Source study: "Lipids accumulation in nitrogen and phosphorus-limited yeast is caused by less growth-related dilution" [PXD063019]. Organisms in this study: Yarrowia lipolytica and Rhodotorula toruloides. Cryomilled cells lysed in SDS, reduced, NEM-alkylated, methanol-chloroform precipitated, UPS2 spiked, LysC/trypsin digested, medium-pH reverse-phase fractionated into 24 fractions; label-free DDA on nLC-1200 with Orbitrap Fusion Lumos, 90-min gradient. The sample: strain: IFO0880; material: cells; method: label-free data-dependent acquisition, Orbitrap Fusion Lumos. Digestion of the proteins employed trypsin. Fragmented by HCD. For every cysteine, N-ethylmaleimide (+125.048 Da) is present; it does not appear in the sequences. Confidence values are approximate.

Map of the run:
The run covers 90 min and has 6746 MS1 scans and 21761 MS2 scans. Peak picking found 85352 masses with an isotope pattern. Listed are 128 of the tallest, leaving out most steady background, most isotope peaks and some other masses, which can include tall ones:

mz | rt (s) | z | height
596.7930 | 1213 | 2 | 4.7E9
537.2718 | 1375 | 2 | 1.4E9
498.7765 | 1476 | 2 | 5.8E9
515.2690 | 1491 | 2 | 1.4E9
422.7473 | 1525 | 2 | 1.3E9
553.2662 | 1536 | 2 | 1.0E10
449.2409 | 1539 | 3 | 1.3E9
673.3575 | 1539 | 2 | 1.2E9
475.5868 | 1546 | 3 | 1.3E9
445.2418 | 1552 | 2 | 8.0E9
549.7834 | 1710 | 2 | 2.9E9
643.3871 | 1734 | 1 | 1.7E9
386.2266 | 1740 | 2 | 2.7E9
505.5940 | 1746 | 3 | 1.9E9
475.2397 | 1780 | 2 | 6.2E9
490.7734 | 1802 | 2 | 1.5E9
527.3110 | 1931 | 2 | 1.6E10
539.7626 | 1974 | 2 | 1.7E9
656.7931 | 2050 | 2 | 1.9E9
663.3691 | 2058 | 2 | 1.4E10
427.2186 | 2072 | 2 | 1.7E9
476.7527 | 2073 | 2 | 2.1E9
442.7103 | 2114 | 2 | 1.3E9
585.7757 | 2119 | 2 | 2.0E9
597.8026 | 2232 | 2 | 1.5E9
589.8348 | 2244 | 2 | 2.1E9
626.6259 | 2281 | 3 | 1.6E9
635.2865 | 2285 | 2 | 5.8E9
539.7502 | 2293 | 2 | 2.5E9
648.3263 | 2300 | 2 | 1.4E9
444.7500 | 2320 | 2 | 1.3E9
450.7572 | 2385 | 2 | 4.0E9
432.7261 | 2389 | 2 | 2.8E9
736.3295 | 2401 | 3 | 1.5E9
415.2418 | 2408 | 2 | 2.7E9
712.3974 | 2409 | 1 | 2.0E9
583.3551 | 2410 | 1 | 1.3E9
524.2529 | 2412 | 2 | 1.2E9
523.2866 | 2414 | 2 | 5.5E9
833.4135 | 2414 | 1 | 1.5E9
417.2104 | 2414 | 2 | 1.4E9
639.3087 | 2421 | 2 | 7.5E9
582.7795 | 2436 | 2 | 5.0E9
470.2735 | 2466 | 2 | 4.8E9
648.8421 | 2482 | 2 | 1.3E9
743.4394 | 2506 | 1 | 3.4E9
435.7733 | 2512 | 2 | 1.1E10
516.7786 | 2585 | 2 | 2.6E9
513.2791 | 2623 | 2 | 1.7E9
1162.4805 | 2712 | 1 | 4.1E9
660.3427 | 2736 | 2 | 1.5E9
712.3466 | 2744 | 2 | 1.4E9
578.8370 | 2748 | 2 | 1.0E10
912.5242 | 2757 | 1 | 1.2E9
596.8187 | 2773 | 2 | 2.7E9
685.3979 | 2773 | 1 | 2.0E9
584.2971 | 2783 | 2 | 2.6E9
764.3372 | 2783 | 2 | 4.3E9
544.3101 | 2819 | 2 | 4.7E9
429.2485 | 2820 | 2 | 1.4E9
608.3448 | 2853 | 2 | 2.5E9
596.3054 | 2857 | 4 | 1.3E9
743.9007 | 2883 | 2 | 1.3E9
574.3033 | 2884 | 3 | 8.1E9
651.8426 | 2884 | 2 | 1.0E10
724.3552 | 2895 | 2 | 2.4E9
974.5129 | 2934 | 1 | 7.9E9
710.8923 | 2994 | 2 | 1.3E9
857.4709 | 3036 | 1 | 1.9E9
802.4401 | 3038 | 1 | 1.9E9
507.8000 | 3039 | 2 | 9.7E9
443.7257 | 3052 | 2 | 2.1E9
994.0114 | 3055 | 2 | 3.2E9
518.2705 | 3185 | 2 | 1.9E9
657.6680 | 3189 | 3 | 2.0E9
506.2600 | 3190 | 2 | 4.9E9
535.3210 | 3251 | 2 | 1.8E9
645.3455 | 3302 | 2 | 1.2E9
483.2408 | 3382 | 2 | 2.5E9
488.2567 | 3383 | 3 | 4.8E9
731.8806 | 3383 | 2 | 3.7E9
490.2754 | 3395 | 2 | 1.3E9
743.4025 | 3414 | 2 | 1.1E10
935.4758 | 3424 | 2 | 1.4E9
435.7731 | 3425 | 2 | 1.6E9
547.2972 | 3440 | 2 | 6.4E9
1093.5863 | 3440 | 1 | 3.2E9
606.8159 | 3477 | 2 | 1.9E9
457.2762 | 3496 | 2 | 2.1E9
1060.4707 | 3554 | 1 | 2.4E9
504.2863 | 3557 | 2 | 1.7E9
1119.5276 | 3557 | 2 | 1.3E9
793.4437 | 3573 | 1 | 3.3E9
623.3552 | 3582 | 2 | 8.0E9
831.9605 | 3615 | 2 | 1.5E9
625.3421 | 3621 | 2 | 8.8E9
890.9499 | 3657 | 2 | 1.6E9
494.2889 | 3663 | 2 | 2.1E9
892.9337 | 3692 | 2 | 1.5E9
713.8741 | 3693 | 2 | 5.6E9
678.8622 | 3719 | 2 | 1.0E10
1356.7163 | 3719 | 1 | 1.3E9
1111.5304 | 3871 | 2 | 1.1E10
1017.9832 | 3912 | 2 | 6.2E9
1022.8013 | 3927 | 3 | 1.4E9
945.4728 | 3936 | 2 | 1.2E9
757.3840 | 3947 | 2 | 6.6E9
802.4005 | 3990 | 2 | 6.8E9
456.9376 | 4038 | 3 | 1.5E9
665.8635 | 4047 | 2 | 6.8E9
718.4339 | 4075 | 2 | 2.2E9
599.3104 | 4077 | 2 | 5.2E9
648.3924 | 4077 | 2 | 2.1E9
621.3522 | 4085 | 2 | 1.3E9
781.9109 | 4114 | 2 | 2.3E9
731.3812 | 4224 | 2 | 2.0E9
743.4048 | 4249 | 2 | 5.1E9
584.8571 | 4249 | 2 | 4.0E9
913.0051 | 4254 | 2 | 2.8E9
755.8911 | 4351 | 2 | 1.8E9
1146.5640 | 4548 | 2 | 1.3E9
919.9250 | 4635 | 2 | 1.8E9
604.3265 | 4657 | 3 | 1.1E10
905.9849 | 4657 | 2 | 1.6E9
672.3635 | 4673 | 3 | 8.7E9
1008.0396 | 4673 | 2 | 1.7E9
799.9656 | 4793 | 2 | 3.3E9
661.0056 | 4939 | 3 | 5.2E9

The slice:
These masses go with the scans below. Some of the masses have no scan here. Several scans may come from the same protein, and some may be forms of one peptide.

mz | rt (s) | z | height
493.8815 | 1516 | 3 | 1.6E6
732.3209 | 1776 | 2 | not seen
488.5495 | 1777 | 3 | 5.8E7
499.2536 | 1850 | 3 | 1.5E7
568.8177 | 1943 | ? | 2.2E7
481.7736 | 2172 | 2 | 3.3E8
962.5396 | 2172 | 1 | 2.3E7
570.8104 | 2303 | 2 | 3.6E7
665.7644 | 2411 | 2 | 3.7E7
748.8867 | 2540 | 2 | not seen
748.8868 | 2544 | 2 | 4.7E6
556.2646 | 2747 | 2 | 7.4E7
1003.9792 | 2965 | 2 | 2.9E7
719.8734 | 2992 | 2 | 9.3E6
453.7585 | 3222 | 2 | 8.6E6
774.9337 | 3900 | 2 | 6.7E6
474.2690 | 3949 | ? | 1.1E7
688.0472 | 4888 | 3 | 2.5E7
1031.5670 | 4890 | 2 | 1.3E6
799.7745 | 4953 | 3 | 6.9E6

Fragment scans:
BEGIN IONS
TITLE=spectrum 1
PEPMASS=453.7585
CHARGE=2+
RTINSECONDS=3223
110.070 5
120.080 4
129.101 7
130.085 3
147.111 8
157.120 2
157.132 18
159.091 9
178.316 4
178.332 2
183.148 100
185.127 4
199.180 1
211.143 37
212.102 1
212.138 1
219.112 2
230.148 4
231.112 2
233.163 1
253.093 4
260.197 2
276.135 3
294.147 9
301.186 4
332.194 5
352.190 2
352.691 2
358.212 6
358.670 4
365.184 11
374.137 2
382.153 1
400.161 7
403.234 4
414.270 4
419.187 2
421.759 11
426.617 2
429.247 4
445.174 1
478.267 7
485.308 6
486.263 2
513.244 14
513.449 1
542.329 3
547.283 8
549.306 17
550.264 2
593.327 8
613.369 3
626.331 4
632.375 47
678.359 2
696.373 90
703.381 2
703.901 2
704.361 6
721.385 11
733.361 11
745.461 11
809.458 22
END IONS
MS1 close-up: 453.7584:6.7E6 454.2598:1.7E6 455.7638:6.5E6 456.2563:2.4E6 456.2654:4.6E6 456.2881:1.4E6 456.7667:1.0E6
Ranked matches:
#1 PIFALAM[+15.9949]K [confident]
Matched peaks:
147.111: y1
294.147: y2
365.184: y3
478.267: y4
549.306: y5
696.373: y6
809.458: y7
211.143: b2
358.212: b3
429.247: b4
542.329: b5
613.369: b6
129.101: y1-H2O
130.085: y1-NH3
230.148: y2-CH4SO
276.135: y2-H2O
301.186: y3-CH4SO
414.270: y4-CH4SO
485.308: y5-CH4SO
632.375: y6-CH4SO
745.461: y7-CH4SO
183.148: a2
421.759: prec-CH4SO++
157.132: internal AL-CO
185.127: internal AL
219.112: internal FA
332.194: internal IFA
403.234: internal FALA
120.080: immonium F

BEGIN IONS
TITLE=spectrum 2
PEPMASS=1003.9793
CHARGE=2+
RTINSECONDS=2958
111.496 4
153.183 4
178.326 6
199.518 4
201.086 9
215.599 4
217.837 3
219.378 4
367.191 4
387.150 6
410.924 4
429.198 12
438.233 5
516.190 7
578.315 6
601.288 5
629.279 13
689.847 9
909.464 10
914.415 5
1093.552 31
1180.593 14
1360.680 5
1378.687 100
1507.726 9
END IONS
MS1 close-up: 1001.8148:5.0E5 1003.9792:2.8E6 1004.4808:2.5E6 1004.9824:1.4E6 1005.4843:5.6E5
Ranked matches:
#1 AELDAEPTSPSPSFATTSAK [fairly confident]
Matched peaks:
578.315: y6
909.464: y9
1093.552: y11
1180.593: y12
1378.687: y14
689.847: y14++
1507.726: y15
201.086: b2
429.198: b4
629.279: b6
914.415: b9
1360.680: y14-H2O

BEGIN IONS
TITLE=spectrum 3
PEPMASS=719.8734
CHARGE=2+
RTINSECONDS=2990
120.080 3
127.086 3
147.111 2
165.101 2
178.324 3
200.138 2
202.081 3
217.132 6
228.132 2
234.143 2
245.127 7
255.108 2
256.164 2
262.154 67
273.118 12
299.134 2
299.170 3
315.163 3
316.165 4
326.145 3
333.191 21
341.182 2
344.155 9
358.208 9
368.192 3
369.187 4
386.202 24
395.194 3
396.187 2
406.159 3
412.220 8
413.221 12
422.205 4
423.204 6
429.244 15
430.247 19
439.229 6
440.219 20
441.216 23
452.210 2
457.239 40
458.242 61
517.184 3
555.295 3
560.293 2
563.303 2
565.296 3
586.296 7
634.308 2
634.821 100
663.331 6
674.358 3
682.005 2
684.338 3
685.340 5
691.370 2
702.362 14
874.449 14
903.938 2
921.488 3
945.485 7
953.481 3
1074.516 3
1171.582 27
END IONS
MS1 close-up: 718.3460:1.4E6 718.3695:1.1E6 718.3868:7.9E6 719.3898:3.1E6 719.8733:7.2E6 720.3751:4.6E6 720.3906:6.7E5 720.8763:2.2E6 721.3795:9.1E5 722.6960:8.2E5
Ranked matches:
#1 LGPPEAPVDSELSK [confident]
Matched peaks:
147.111: y1
234.143: y2
563.303: y5
874.449: y8
945.485: y9
1074.516: y10
1171.582: y11
586.296: y11++
634.821: y12++
663.331: y13++
565.296: b6
395.194: internal PPEA

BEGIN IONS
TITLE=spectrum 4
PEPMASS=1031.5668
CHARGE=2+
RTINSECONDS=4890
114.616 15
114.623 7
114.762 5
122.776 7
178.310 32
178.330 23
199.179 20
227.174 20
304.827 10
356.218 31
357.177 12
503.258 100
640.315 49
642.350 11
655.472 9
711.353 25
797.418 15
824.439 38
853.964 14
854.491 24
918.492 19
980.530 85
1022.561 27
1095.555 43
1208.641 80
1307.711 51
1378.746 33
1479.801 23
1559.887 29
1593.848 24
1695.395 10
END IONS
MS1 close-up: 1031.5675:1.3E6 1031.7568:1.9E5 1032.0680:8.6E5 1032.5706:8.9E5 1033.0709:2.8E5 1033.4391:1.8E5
Ranked matches:
#1 IIELNTAVLDGVLAHPSSGR [confident]
Matched peaks:
503.258: y5
640.315: y6
711.353: y7
824.439: y8
980.530: y10
1095.555: y11
1208.641: y12
1307.711: y13
1378.746: y14
1479.801: y15
1593.848: y16
797.418: y16++
853.964: y17++
918.492: y18++
227.174: b2
356.218: b3
854.491: b8
1559.887: b15
199.179: a2
1022.561: prec-H2O++
357.177: internal ELN

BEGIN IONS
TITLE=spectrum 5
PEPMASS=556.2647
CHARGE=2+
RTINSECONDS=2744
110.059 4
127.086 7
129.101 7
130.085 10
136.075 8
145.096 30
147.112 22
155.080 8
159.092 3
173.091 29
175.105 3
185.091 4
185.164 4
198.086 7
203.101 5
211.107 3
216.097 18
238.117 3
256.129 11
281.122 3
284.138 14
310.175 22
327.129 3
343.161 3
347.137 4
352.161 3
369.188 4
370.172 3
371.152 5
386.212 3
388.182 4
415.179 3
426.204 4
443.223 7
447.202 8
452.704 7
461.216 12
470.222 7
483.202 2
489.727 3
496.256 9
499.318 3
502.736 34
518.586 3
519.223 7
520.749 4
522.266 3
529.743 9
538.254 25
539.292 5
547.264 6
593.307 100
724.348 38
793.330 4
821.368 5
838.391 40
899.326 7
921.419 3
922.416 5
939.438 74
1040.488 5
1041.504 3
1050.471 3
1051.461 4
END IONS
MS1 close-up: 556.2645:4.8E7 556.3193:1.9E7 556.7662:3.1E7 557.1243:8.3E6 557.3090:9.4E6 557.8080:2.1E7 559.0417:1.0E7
Ranked matches: no confident match

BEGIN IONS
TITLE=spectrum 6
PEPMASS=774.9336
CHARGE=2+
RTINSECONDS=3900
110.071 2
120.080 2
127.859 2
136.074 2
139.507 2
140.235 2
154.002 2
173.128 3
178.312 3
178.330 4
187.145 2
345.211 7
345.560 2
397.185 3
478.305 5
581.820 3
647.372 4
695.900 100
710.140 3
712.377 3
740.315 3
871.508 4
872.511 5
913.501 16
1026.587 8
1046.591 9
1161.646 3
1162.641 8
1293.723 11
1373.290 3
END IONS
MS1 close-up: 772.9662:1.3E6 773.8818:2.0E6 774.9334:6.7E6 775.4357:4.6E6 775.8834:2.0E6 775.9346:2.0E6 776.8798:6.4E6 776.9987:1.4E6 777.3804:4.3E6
Ranked matches:
#1 SAPPAVLPSGVIDPTK [fairly confident]
Matched peaks:
345.211: y3
913.501: y9
1026.587: y10
1293.723: y13
647.372: y13++
695.900: y14++
712.377: y7-NH3
478.305: internal PPAVL

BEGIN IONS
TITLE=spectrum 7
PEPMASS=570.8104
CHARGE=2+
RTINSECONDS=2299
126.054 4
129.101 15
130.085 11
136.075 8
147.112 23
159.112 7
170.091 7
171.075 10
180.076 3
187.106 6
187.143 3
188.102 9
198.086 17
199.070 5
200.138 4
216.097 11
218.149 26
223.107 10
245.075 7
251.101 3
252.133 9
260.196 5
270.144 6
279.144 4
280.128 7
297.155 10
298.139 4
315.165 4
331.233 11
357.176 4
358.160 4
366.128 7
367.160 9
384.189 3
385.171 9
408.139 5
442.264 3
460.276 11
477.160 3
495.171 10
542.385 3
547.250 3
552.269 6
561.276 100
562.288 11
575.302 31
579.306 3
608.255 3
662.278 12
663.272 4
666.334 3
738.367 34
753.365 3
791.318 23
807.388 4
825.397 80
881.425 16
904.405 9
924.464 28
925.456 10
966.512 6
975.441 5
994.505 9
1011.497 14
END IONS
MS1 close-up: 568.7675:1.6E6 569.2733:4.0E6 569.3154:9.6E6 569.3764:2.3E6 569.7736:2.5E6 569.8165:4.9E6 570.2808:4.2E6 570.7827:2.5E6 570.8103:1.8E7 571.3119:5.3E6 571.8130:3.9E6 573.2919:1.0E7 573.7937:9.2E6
Ranked matches:
#1 RFQFSSQLK [leaning]
Matched peaks:
147.112: y1
260.196: y2
579.306: b4
666.334: b5
753.365: b6
881.425: b7
994.505: b8
129.101: y1-H2O
130.085: y1-NH3
966.512: a8

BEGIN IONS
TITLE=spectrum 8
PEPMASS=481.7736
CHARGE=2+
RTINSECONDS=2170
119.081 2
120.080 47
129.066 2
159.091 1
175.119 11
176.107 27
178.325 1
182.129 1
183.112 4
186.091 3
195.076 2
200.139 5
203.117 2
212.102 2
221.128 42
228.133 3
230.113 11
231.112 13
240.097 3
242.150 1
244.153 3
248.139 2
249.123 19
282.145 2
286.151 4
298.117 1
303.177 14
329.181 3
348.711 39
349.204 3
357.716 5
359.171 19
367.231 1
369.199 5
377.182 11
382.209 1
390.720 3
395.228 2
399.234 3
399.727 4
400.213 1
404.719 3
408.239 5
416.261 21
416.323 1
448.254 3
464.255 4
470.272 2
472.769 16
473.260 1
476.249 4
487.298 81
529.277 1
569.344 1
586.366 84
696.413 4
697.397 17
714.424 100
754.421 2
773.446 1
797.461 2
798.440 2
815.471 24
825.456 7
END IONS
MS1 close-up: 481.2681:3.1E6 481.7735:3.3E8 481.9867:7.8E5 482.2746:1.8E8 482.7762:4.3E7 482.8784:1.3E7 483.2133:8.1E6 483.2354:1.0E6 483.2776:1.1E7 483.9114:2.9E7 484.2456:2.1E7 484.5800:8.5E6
Ranked matches:
#1 FTQVALQR [confident]
Matched peaks:
175.119: y1
303.177: y2
416.261: y3
487.298: y4
244.153: y4++
586.366: y5
714.424: y6
357.716: y6++
815.471: y7
408.239: y7++
249.123: b2
377.182: b3
476.249: b4
286.151: y2-NH3
399.234: y3-NH3
470.272: y4-NH3
569.344: y5-NH3
697.397: y6-NH3
349.204: y6-NH3++
797.461: y7-H2O
798.440: y7-NH3
399.727: y7-NH3++
231.112: b2-H2O
359.171: b3-H2O
529.277: b5-H2O
221.128: a2
448.254: a4
472.769: prec-H2O++
473.260: prec-NH3++
200.139: internal QV-CO
212.102: internal TQ-H2O
228.133: internal QV
230.113: internal TQ
242.150: internal LQ
329.181: internal TQV
120.080: immonium F

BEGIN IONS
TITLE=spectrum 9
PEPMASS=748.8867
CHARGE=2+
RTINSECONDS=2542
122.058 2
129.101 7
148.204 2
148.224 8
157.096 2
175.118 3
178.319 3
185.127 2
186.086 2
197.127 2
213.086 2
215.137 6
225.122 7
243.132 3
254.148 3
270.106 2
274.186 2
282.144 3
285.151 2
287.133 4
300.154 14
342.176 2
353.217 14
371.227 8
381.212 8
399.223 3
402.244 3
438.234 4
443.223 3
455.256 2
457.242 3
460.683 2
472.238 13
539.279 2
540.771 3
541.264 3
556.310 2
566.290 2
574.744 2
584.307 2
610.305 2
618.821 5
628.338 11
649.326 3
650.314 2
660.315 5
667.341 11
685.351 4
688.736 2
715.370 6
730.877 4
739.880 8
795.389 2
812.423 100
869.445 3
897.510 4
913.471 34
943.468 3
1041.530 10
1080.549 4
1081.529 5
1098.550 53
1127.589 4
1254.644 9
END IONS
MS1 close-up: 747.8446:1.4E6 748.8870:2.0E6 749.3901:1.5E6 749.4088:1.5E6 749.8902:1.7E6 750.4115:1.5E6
Ranked matches:
#1 ELGVGQTPSPEQVR [confident]
Matched peaks:
175.118: y1
274.186: y2
402.244: y3
628.338: y5
715.370: y6
812.423: y7
913.471: y8
457.242: y8++
1041.530: y9
1098.550: y10
1254.644: y12
243.132: b2
300.154: b3
399.223: b4
584.307: b6
685.351: b7
1080.549: y10-H2O
1081.529: y10-NH3
540.771: y10-H2O++
541.264: y10-NH3++
618.821: y12-H2O++
225.122: b2-H2O
282.144: b3-H2O
381.212: b4-H2O
438.234: b5-H2O
566.290: b6-H2O
667.341: b7-H2O
215.137: a2
371.227: a4
556.310: a6
739.880: prec-H2O++
129.101: internal GV-CO
157.096: internal GV
186.086: internal GQ
287.133: internal GQT
342.176: internal GVGQ

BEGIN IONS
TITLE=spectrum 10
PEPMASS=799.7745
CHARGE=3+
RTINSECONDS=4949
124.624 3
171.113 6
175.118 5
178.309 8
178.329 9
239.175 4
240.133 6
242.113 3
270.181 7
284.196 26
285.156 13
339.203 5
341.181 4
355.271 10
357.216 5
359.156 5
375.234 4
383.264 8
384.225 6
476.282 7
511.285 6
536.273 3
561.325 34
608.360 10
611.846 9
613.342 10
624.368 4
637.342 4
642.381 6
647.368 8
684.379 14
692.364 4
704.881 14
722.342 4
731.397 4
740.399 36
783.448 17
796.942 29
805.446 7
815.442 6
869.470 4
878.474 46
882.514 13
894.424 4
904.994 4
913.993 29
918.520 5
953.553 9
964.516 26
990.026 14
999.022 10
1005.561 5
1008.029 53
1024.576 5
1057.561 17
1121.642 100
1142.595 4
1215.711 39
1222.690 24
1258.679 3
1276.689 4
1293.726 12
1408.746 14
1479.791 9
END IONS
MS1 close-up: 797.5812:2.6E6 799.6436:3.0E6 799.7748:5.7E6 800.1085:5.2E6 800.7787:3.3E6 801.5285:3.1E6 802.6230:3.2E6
Ranked matches:
#1 IGIVSTAYLADATPAAVVAHTSLR [confident]
Matched peaks:
175.118: y1
375.234: y3
476.282: y4
613.342: y5
684.379: y6
783.448: y7
882.514: y8
953.553: y9
1121.642: y11
561.325: y11++
1222.690: y12
611.846: y12++
1293.726: y13
647.368: y13++
1408.746: y14
704.881: y14++
1479.791: y15
740.399: y15++
796.942: y16++
878.474: y17++
913.993: y18++
964.516: y19++
1008.029: y20++
1057.561: y21++
171.113: b2
284.196: b3
383.264: b4
642.381: b7
805.446: b8
1276.689: b13
731.397: y15-H2O++
869.470: y17-H2O++
904.994: y18-H2O++
999.022: y20-H2O++
624.368: b7-H2O
1258.679: b13-H2O
355.271: a4
240.133: internal PAA
270.181: internal GIV
339.203: internal PAAV
341.181: internal ATPA
357.216: internal GIVS
359.156: internal ADAT

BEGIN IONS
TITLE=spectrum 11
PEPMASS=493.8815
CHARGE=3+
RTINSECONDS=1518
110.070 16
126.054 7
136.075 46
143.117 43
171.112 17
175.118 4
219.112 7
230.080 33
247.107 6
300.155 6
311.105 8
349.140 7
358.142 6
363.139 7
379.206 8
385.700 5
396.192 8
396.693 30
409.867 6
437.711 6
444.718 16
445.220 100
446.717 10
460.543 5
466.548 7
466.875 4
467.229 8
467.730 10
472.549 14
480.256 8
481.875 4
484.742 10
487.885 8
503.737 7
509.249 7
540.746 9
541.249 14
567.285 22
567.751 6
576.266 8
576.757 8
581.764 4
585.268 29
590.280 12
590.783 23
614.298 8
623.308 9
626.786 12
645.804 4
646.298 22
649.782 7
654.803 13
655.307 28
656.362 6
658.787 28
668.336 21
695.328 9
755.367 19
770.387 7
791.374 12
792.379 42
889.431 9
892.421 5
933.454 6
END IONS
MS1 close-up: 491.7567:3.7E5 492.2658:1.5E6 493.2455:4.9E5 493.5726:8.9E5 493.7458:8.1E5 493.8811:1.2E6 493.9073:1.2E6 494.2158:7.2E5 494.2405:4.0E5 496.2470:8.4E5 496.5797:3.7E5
Ranked matches:
#1 YM[+15.9949]YNHSTSTFGR [confident]
Matched peaks:
175.118: y1
379.206: y3
480.256: y4
567.285: y5
668.336: y6
755.367: y7
892.421: y8
446.717: y8++
503.737: y9++
585.268: y10++
658.787: y11++
311.105: b2
363.139: b5++
437.711: y8-H2O++
576.266: y10-H2O++
576.757: y10-NH3++
626.786: y11-CH4SO++
649.782: y11-H2O++
247.107: b2-CH4SO
472.549: prec-CH4SO+++
487.885: prec-H2O+++
110.070: immonium H
136.075: immonium Y

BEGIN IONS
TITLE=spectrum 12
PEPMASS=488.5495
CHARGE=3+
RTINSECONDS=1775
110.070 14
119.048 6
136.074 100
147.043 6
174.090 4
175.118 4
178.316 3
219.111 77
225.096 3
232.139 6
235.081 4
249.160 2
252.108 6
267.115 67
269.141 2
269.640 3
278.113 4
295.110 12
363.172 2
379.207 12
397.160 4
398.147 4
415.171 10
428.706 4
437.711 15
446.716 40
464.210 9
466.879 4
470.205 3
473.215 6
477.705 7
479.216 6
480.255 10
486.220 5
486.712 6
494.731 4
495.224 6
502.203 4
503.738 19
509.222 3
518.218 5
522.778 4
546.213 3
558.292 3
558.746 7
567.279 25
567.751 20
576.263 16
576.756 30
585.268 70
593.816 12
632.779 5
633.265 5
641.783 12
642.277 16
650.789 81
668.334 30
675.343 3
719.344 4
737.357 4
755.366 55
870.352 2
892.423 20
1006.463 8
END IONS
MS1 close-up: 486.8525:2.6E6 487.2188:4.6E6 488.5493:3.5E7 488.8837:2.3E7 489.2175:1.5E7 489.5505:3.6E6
Against scan 11, the neutral mass is about 16.00 Da lighter. Recurring here: that scan's y3, y4, y6, y7, y8, y8++, y9++ and y10++. Moved by the same mass, divided by the ion's charge: scan 11's b2 to 295.110, y11++ to 650.789.
Ranked matches:
#1 YMYNHSTSTFGR [confident]
Matched peaks:
175.118: y1
232.139: y2
379.207: y3
480.255: y4
668.334: y6
755.366: y7
892.423: y8
446.716: y8++
1006.463: y9
503.738: y9++
585.268: y10++
650.789: y11++
295.110: b2
737.357: y7-H2O
437.711: y8-H2O++
494.731: y9-H2O++
495.224: y9-NH3++
576.263: y10-H2O++
576.756: y10-NH3++
641.783: y11-H2O++
642.277: y11-NH3++
267.115: a2
225.096: internal HS
252.108: internal NH
278.113: internal YN
415.171: internal YNH
502.203: internal YNHS
546.213: internal MYNH
110.070: immonium H
136.074: immonium Y

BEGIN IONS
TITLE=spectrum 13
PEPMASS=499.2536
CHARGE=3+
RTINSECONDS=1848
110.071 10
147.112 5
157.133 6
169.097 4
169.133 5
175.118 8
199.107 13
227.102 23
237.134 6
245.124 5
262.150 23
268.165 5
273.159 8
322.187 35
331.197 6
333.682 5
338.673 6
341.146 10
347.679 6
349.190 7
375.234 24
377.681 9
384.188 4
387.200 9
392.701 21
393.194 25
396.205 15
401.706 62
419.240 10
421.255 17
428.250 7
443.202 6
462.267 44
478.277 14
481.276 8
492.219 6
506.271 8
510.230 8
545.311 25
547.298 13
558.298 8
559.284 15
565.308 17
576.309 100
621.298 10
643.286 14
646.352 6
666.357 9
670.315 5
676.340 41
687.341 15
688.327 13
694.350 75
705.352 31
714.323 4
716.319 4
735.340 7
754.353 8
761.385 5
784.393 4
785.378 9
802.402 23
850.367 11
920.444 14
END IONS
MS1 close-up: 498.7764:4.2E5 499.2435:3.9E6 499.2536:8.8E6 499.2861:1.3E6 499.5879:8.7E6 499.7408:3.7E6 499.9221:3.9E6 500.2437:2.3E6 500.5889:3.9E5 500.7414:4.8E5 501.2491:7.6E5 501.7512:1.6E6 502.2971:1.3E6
Ranked matches:
#1 AIHVGSEPENSISR [confident]
Matched peaks:
175.118: y1
262.150: y2
375.234: y3
462.267: y4
576.309: y5
705.352: y6
802.402: y7
401.706: y7++
322.187: b3
421.255: b4
478.277: b5
565.308: b6
694.350: b7
347.679: b7++
396.205: b8++
920.444: b9
245.124: y2-NH3
558.298: y5-H2O
559.284: y5-NH3
687.341: y6-H2O
688.327: y6-NH3
784.393: y7-H2O
785.378: y7-NH3
392.701: y7-H2O++
393.194: y7-NH3++
547.298: b6-H2O
676.340: b7-H2O
338.673: b7-H2O++
387.200: b8-H2O++
157.133: a2
666.357: a7
199.107: internal EP-CO
227.102: internal EP
237.134: internal HV
341.146: internal PEN
110.071: immonium H

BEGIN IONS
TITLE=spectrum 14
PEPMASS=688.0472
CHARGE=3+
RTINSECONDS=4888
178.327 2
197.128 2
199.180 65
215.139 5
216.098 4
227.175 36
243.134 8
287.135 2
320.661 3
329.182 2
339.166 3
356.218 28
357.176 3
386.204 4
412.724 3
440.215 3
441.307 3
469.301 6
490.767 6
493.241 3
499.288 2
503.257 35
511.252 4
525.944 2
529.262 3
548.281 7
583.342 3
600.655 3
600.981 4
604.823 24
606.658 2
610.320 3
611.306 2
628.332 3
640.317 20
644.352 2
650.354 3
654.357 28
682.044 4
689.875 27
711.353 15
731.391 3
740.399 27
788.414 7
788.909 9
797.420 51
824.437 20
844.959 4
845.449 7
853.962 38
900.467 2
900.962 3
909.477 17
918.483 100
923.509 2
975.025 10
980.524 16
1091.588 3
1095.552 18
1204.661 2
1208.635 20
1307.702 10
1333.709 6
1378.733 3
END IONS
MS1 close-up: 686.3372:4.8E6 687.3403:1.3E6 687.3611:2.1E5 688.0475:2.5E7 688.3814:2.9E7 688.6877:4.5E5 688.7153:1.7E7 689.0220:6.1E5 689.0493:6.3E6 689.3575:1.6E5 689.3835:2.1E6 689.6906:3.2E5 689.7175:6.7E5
The same neutral mass as scan 4, at another charge and at about the same time. Recurring here: scan 4's y10, y11, y12, y13, y14, y16++, y17++ and y18++.
Ranked matches:
#1 IIELNTAVLDGVLAHPSSGR [confident]
Matched peaks:
503.257: y5
640.317: y6
320.661: y6++
711.353: y7
824.437: y8
412.724: y8++
923.509: y9
980.524: y10
490.767: y10++
1095.552: y11
548.281: y11++
1208.635: y12
604.823: y12++
1307.702: y13
654.357: y13++
1378.733: y14
689.875: y14++
740.399: y15++
797.420: y16++
853.962: y17++
918.483: y18++
975.025: y19++
650.354: y19+++
227.175: b2
356.218: b3
469.301: b4
583.342: b5
731.391: y15-H2O++
788.414: y16-H2O++
788.909: y16-NH3++
844.959: y17-H2O++
845.449: y17-NH3++
909.477: y18-H2O++
199.180: a2
441.307: a4
682.044: prec-H2O+++
215.139: internal IE-CO
216.098: internal NT
243.134: internal IE
287.135: internal NTA
329.182: internal LNT
339.166: internal ELN-H2O
357.176: internal ELN
386.204: internal NTAV

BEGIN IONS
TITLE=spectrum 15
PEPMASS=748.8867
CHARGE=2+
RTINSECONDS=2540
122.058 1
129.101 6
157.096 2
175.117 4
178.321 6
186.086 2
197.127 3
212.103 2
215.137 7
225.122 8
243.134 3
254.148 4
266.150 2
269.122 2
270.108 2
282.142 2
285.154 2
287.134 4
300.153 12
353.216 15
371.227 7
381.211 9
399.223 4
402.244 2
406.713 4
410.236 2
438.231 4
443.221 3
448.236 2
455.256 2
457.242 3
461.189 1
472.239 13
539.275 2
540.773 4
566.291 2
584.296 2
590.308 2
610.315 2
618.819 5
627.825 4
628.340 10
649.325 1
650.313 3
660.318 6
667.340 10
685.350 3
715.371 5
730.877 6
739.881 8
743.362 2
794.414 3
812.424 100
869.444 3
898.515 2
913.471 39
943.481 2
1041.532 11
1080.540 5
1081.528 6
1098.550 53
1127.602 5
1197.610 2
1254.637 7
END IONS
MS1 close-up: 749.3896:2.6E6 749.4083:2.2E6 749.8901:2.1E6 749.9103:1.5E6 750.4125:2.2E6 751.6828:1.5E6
Same precursor as scan 9 and at about the same time. Recurring here: scan 9's y5, y6, y7, y8, y8++, y9, y10 and y12.
Ranked matches:
#1 ELGVGQTPSPEQVR [confident]
Matched peaks:
175.117: y1
402.244: y3
628.340: y5
715.371: y6
812.424: y7
406.713: y7++
913.471: y8
457.242: y8++
1041.532: y9
1098.550: y10
1197.610: y11
1254.637: y12
627.825: y12++
243.134: b2
300.153: b3
399.223: b4
584.296: b6
685.350: b7
869.444: b9
794.414: y7-H2O
448.236: y8-H2O++
1080.540: y10-H2O
1081.528: y10-NH3
540.773: y10-H2O++
590.308: y11-H2O++
618.819: y12-H2O++
225.122: b2-H2O
282.142: b3-H2O
381.211: b4-H2O
438.231: b5-H2O
566.291: b6-H2O
667.340: b7-H2O
215.137: a2
371.227: a4
739.881: prec-H2O++
129.101: internal GV-CO
157.096: internal GV
186.086: internal GQ
269.122: internal GQT-H2O
285.154: internal VGQ
287.134: internal GQT

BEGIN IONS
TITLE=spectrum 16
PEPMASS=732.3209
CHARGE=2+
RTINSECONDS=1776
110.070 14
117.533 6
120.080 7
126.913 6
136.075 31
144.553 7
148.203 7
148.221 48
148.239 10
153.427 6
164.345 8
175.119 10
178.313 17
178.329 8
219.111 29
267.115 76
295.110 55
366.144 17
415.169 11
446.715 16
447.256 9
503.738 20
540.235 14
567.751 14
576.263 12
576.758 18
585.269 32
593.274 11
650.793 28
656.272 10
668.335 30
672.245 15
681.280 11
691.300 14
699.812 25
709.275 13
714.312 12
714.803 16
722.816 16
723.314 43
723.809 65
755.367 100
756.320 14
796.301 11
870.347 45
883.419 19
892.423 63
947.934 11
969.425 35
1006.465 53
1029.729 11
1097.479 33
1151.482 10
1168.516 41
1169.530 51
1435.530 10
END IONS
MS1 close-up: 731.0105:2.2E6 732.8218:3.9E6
The same neutral mass as scan 12, in a different charge state and at about the same time. The peaks in common include scan 12's y6, y7, y8, y8++, y9, y9++, y10++ and y11++.
Ranked matches:
#1 YMYNHSTSTFGR [confident]
Matched peaks:
175.119: y1
668.335: y6
755.367: y7
892.423: y8
446.715: y8++
1006.465: y9
503.738: y9++
1169.530: y10
585.269: y10++
650.793: y11++
295.110: b2
709.275: b5
796.301: b6
576.263: y10-H2O++
576.758: y10-NH3++
267.115: a2
681.280: a5
723.314: prec-H2O++
723.809: prec-NH3++
415.169: internal YNH
110.070: immonium H
120.080: immonium F
136.075: immonium Y

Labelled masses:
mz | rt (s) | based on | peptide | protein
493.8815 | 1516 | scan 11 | YM[+15.9949]YNHSTSTFGR | BY PROTMAP: gi|342320632|gb|EGU12571.1| Endoplasmic reticulum Ca-transporting P-type ATPase [Rhodotorula glutinis ATCC 204091] (A0A0K3C6G6)
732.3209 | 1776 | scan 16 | YMYNHSTSTFGR | BY PROTMAP: gi|342320632|gb|EGU12571.1| Endoplasmic reticulum Ca-transporting P-type ATPase [Rhodotorula glutinis ATCC 204091] (A0A0K3C6G6)
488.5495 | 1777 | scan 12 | YMYNHSTSTFGR | BY PROTMAP: gi|342320632|gb|EGU12571.1| Endoplasmic reticulum Ca-transporting P-type ATPase [Rhodotorula glutinis ATCC 204091] (A0A0K3C6G6)
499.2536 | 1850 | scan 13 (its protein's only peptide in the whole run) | AIHVGSEPENSISR | cystathionine gamma-lyase (A0A511KLH5) (rests on one peptide)
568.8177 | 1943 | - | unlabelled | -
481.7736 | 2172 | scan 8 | FTQVALQR | Glycolipid transfer protein domain-containing protein (A0A2T0ABY6)
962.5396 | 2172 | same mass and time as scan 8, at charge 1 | FTQVALQR | Glycolipid transfer protein domain-containing protein (A0A2T0ABY6)
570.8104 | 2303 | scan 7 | RFQFSSQLK (uncertain) | BY PROTMAP: gi|342320632|gb|EGU12571.1| Endoplasmic reticulum Ca-transporting P-type ATPase [Rhodotorula glutinis ATCC 204091] (A0A0K3C6G6), if the peptide is right
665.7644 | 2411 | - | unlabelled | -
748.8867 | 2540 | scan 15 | ELGVGQTPSPEQVR | RHTO0S23e00826g1_1 (A0A061BGK8)
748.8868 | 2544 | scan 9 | ELGVGQTPSPEQVR | RHTO0S23e00826g1_1 (A0A061BGK8)
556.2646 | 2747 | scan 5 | unlabelled | -
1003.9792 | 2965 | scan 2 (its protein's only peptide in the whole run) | AELDAEPTSPSPSFATTSAK | Uncharacterized protein (A0A0K3CDP9) (rests on one peptide)
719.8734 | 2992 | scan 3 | LGPPEAPVDSELSK | Glycolipid transfer protein domain-containing protein (A0A2T0ABY6)
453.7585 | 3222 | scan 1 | PIFALAM[+15.9949]K | Glycolipid transfer protein domain-containing protein (A0A2T0ABY6)
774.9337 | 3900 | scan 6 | SAPPAVLPSGVIDPTK | RHTO0S23e00826g1_1 (A0A061BGK8)
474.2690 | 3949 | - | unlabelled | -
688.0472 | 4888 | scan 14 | IIELNTAVLDGVLAHPSSGR | RHTO0S23e00826g1_1 (A0A061BGK8)
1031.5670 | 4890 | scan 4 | IIELNTAVLDGVLAHPSSGR | RHTO0S23e00826g1_1 (A0A061BGK8)
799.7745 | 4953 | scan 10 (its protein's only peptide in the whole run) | IGIVSTAYLADATPAAVVAHTSLR | alkaline phosphatase (A0A2T0A771) (rests on one peptide)

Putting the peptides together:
- Scans 1, 3 and 8: 3 peptides of Glycolipid transfer protein domain-containing protein (AAT19DRAFT_13578, A0A2T0ABY6). These scans cover residues 102-109, 140-147 and 159-172 of its 197 residues.
- Scans 4, 6, 9, 14 and 15: 3 peptides of RHTO0S23e00826g1_1 (RHTO0S_23e00826g, A0A061BGK8). These scans cover residues 16-29, 848-867 and 892-907 of its 1274 residues.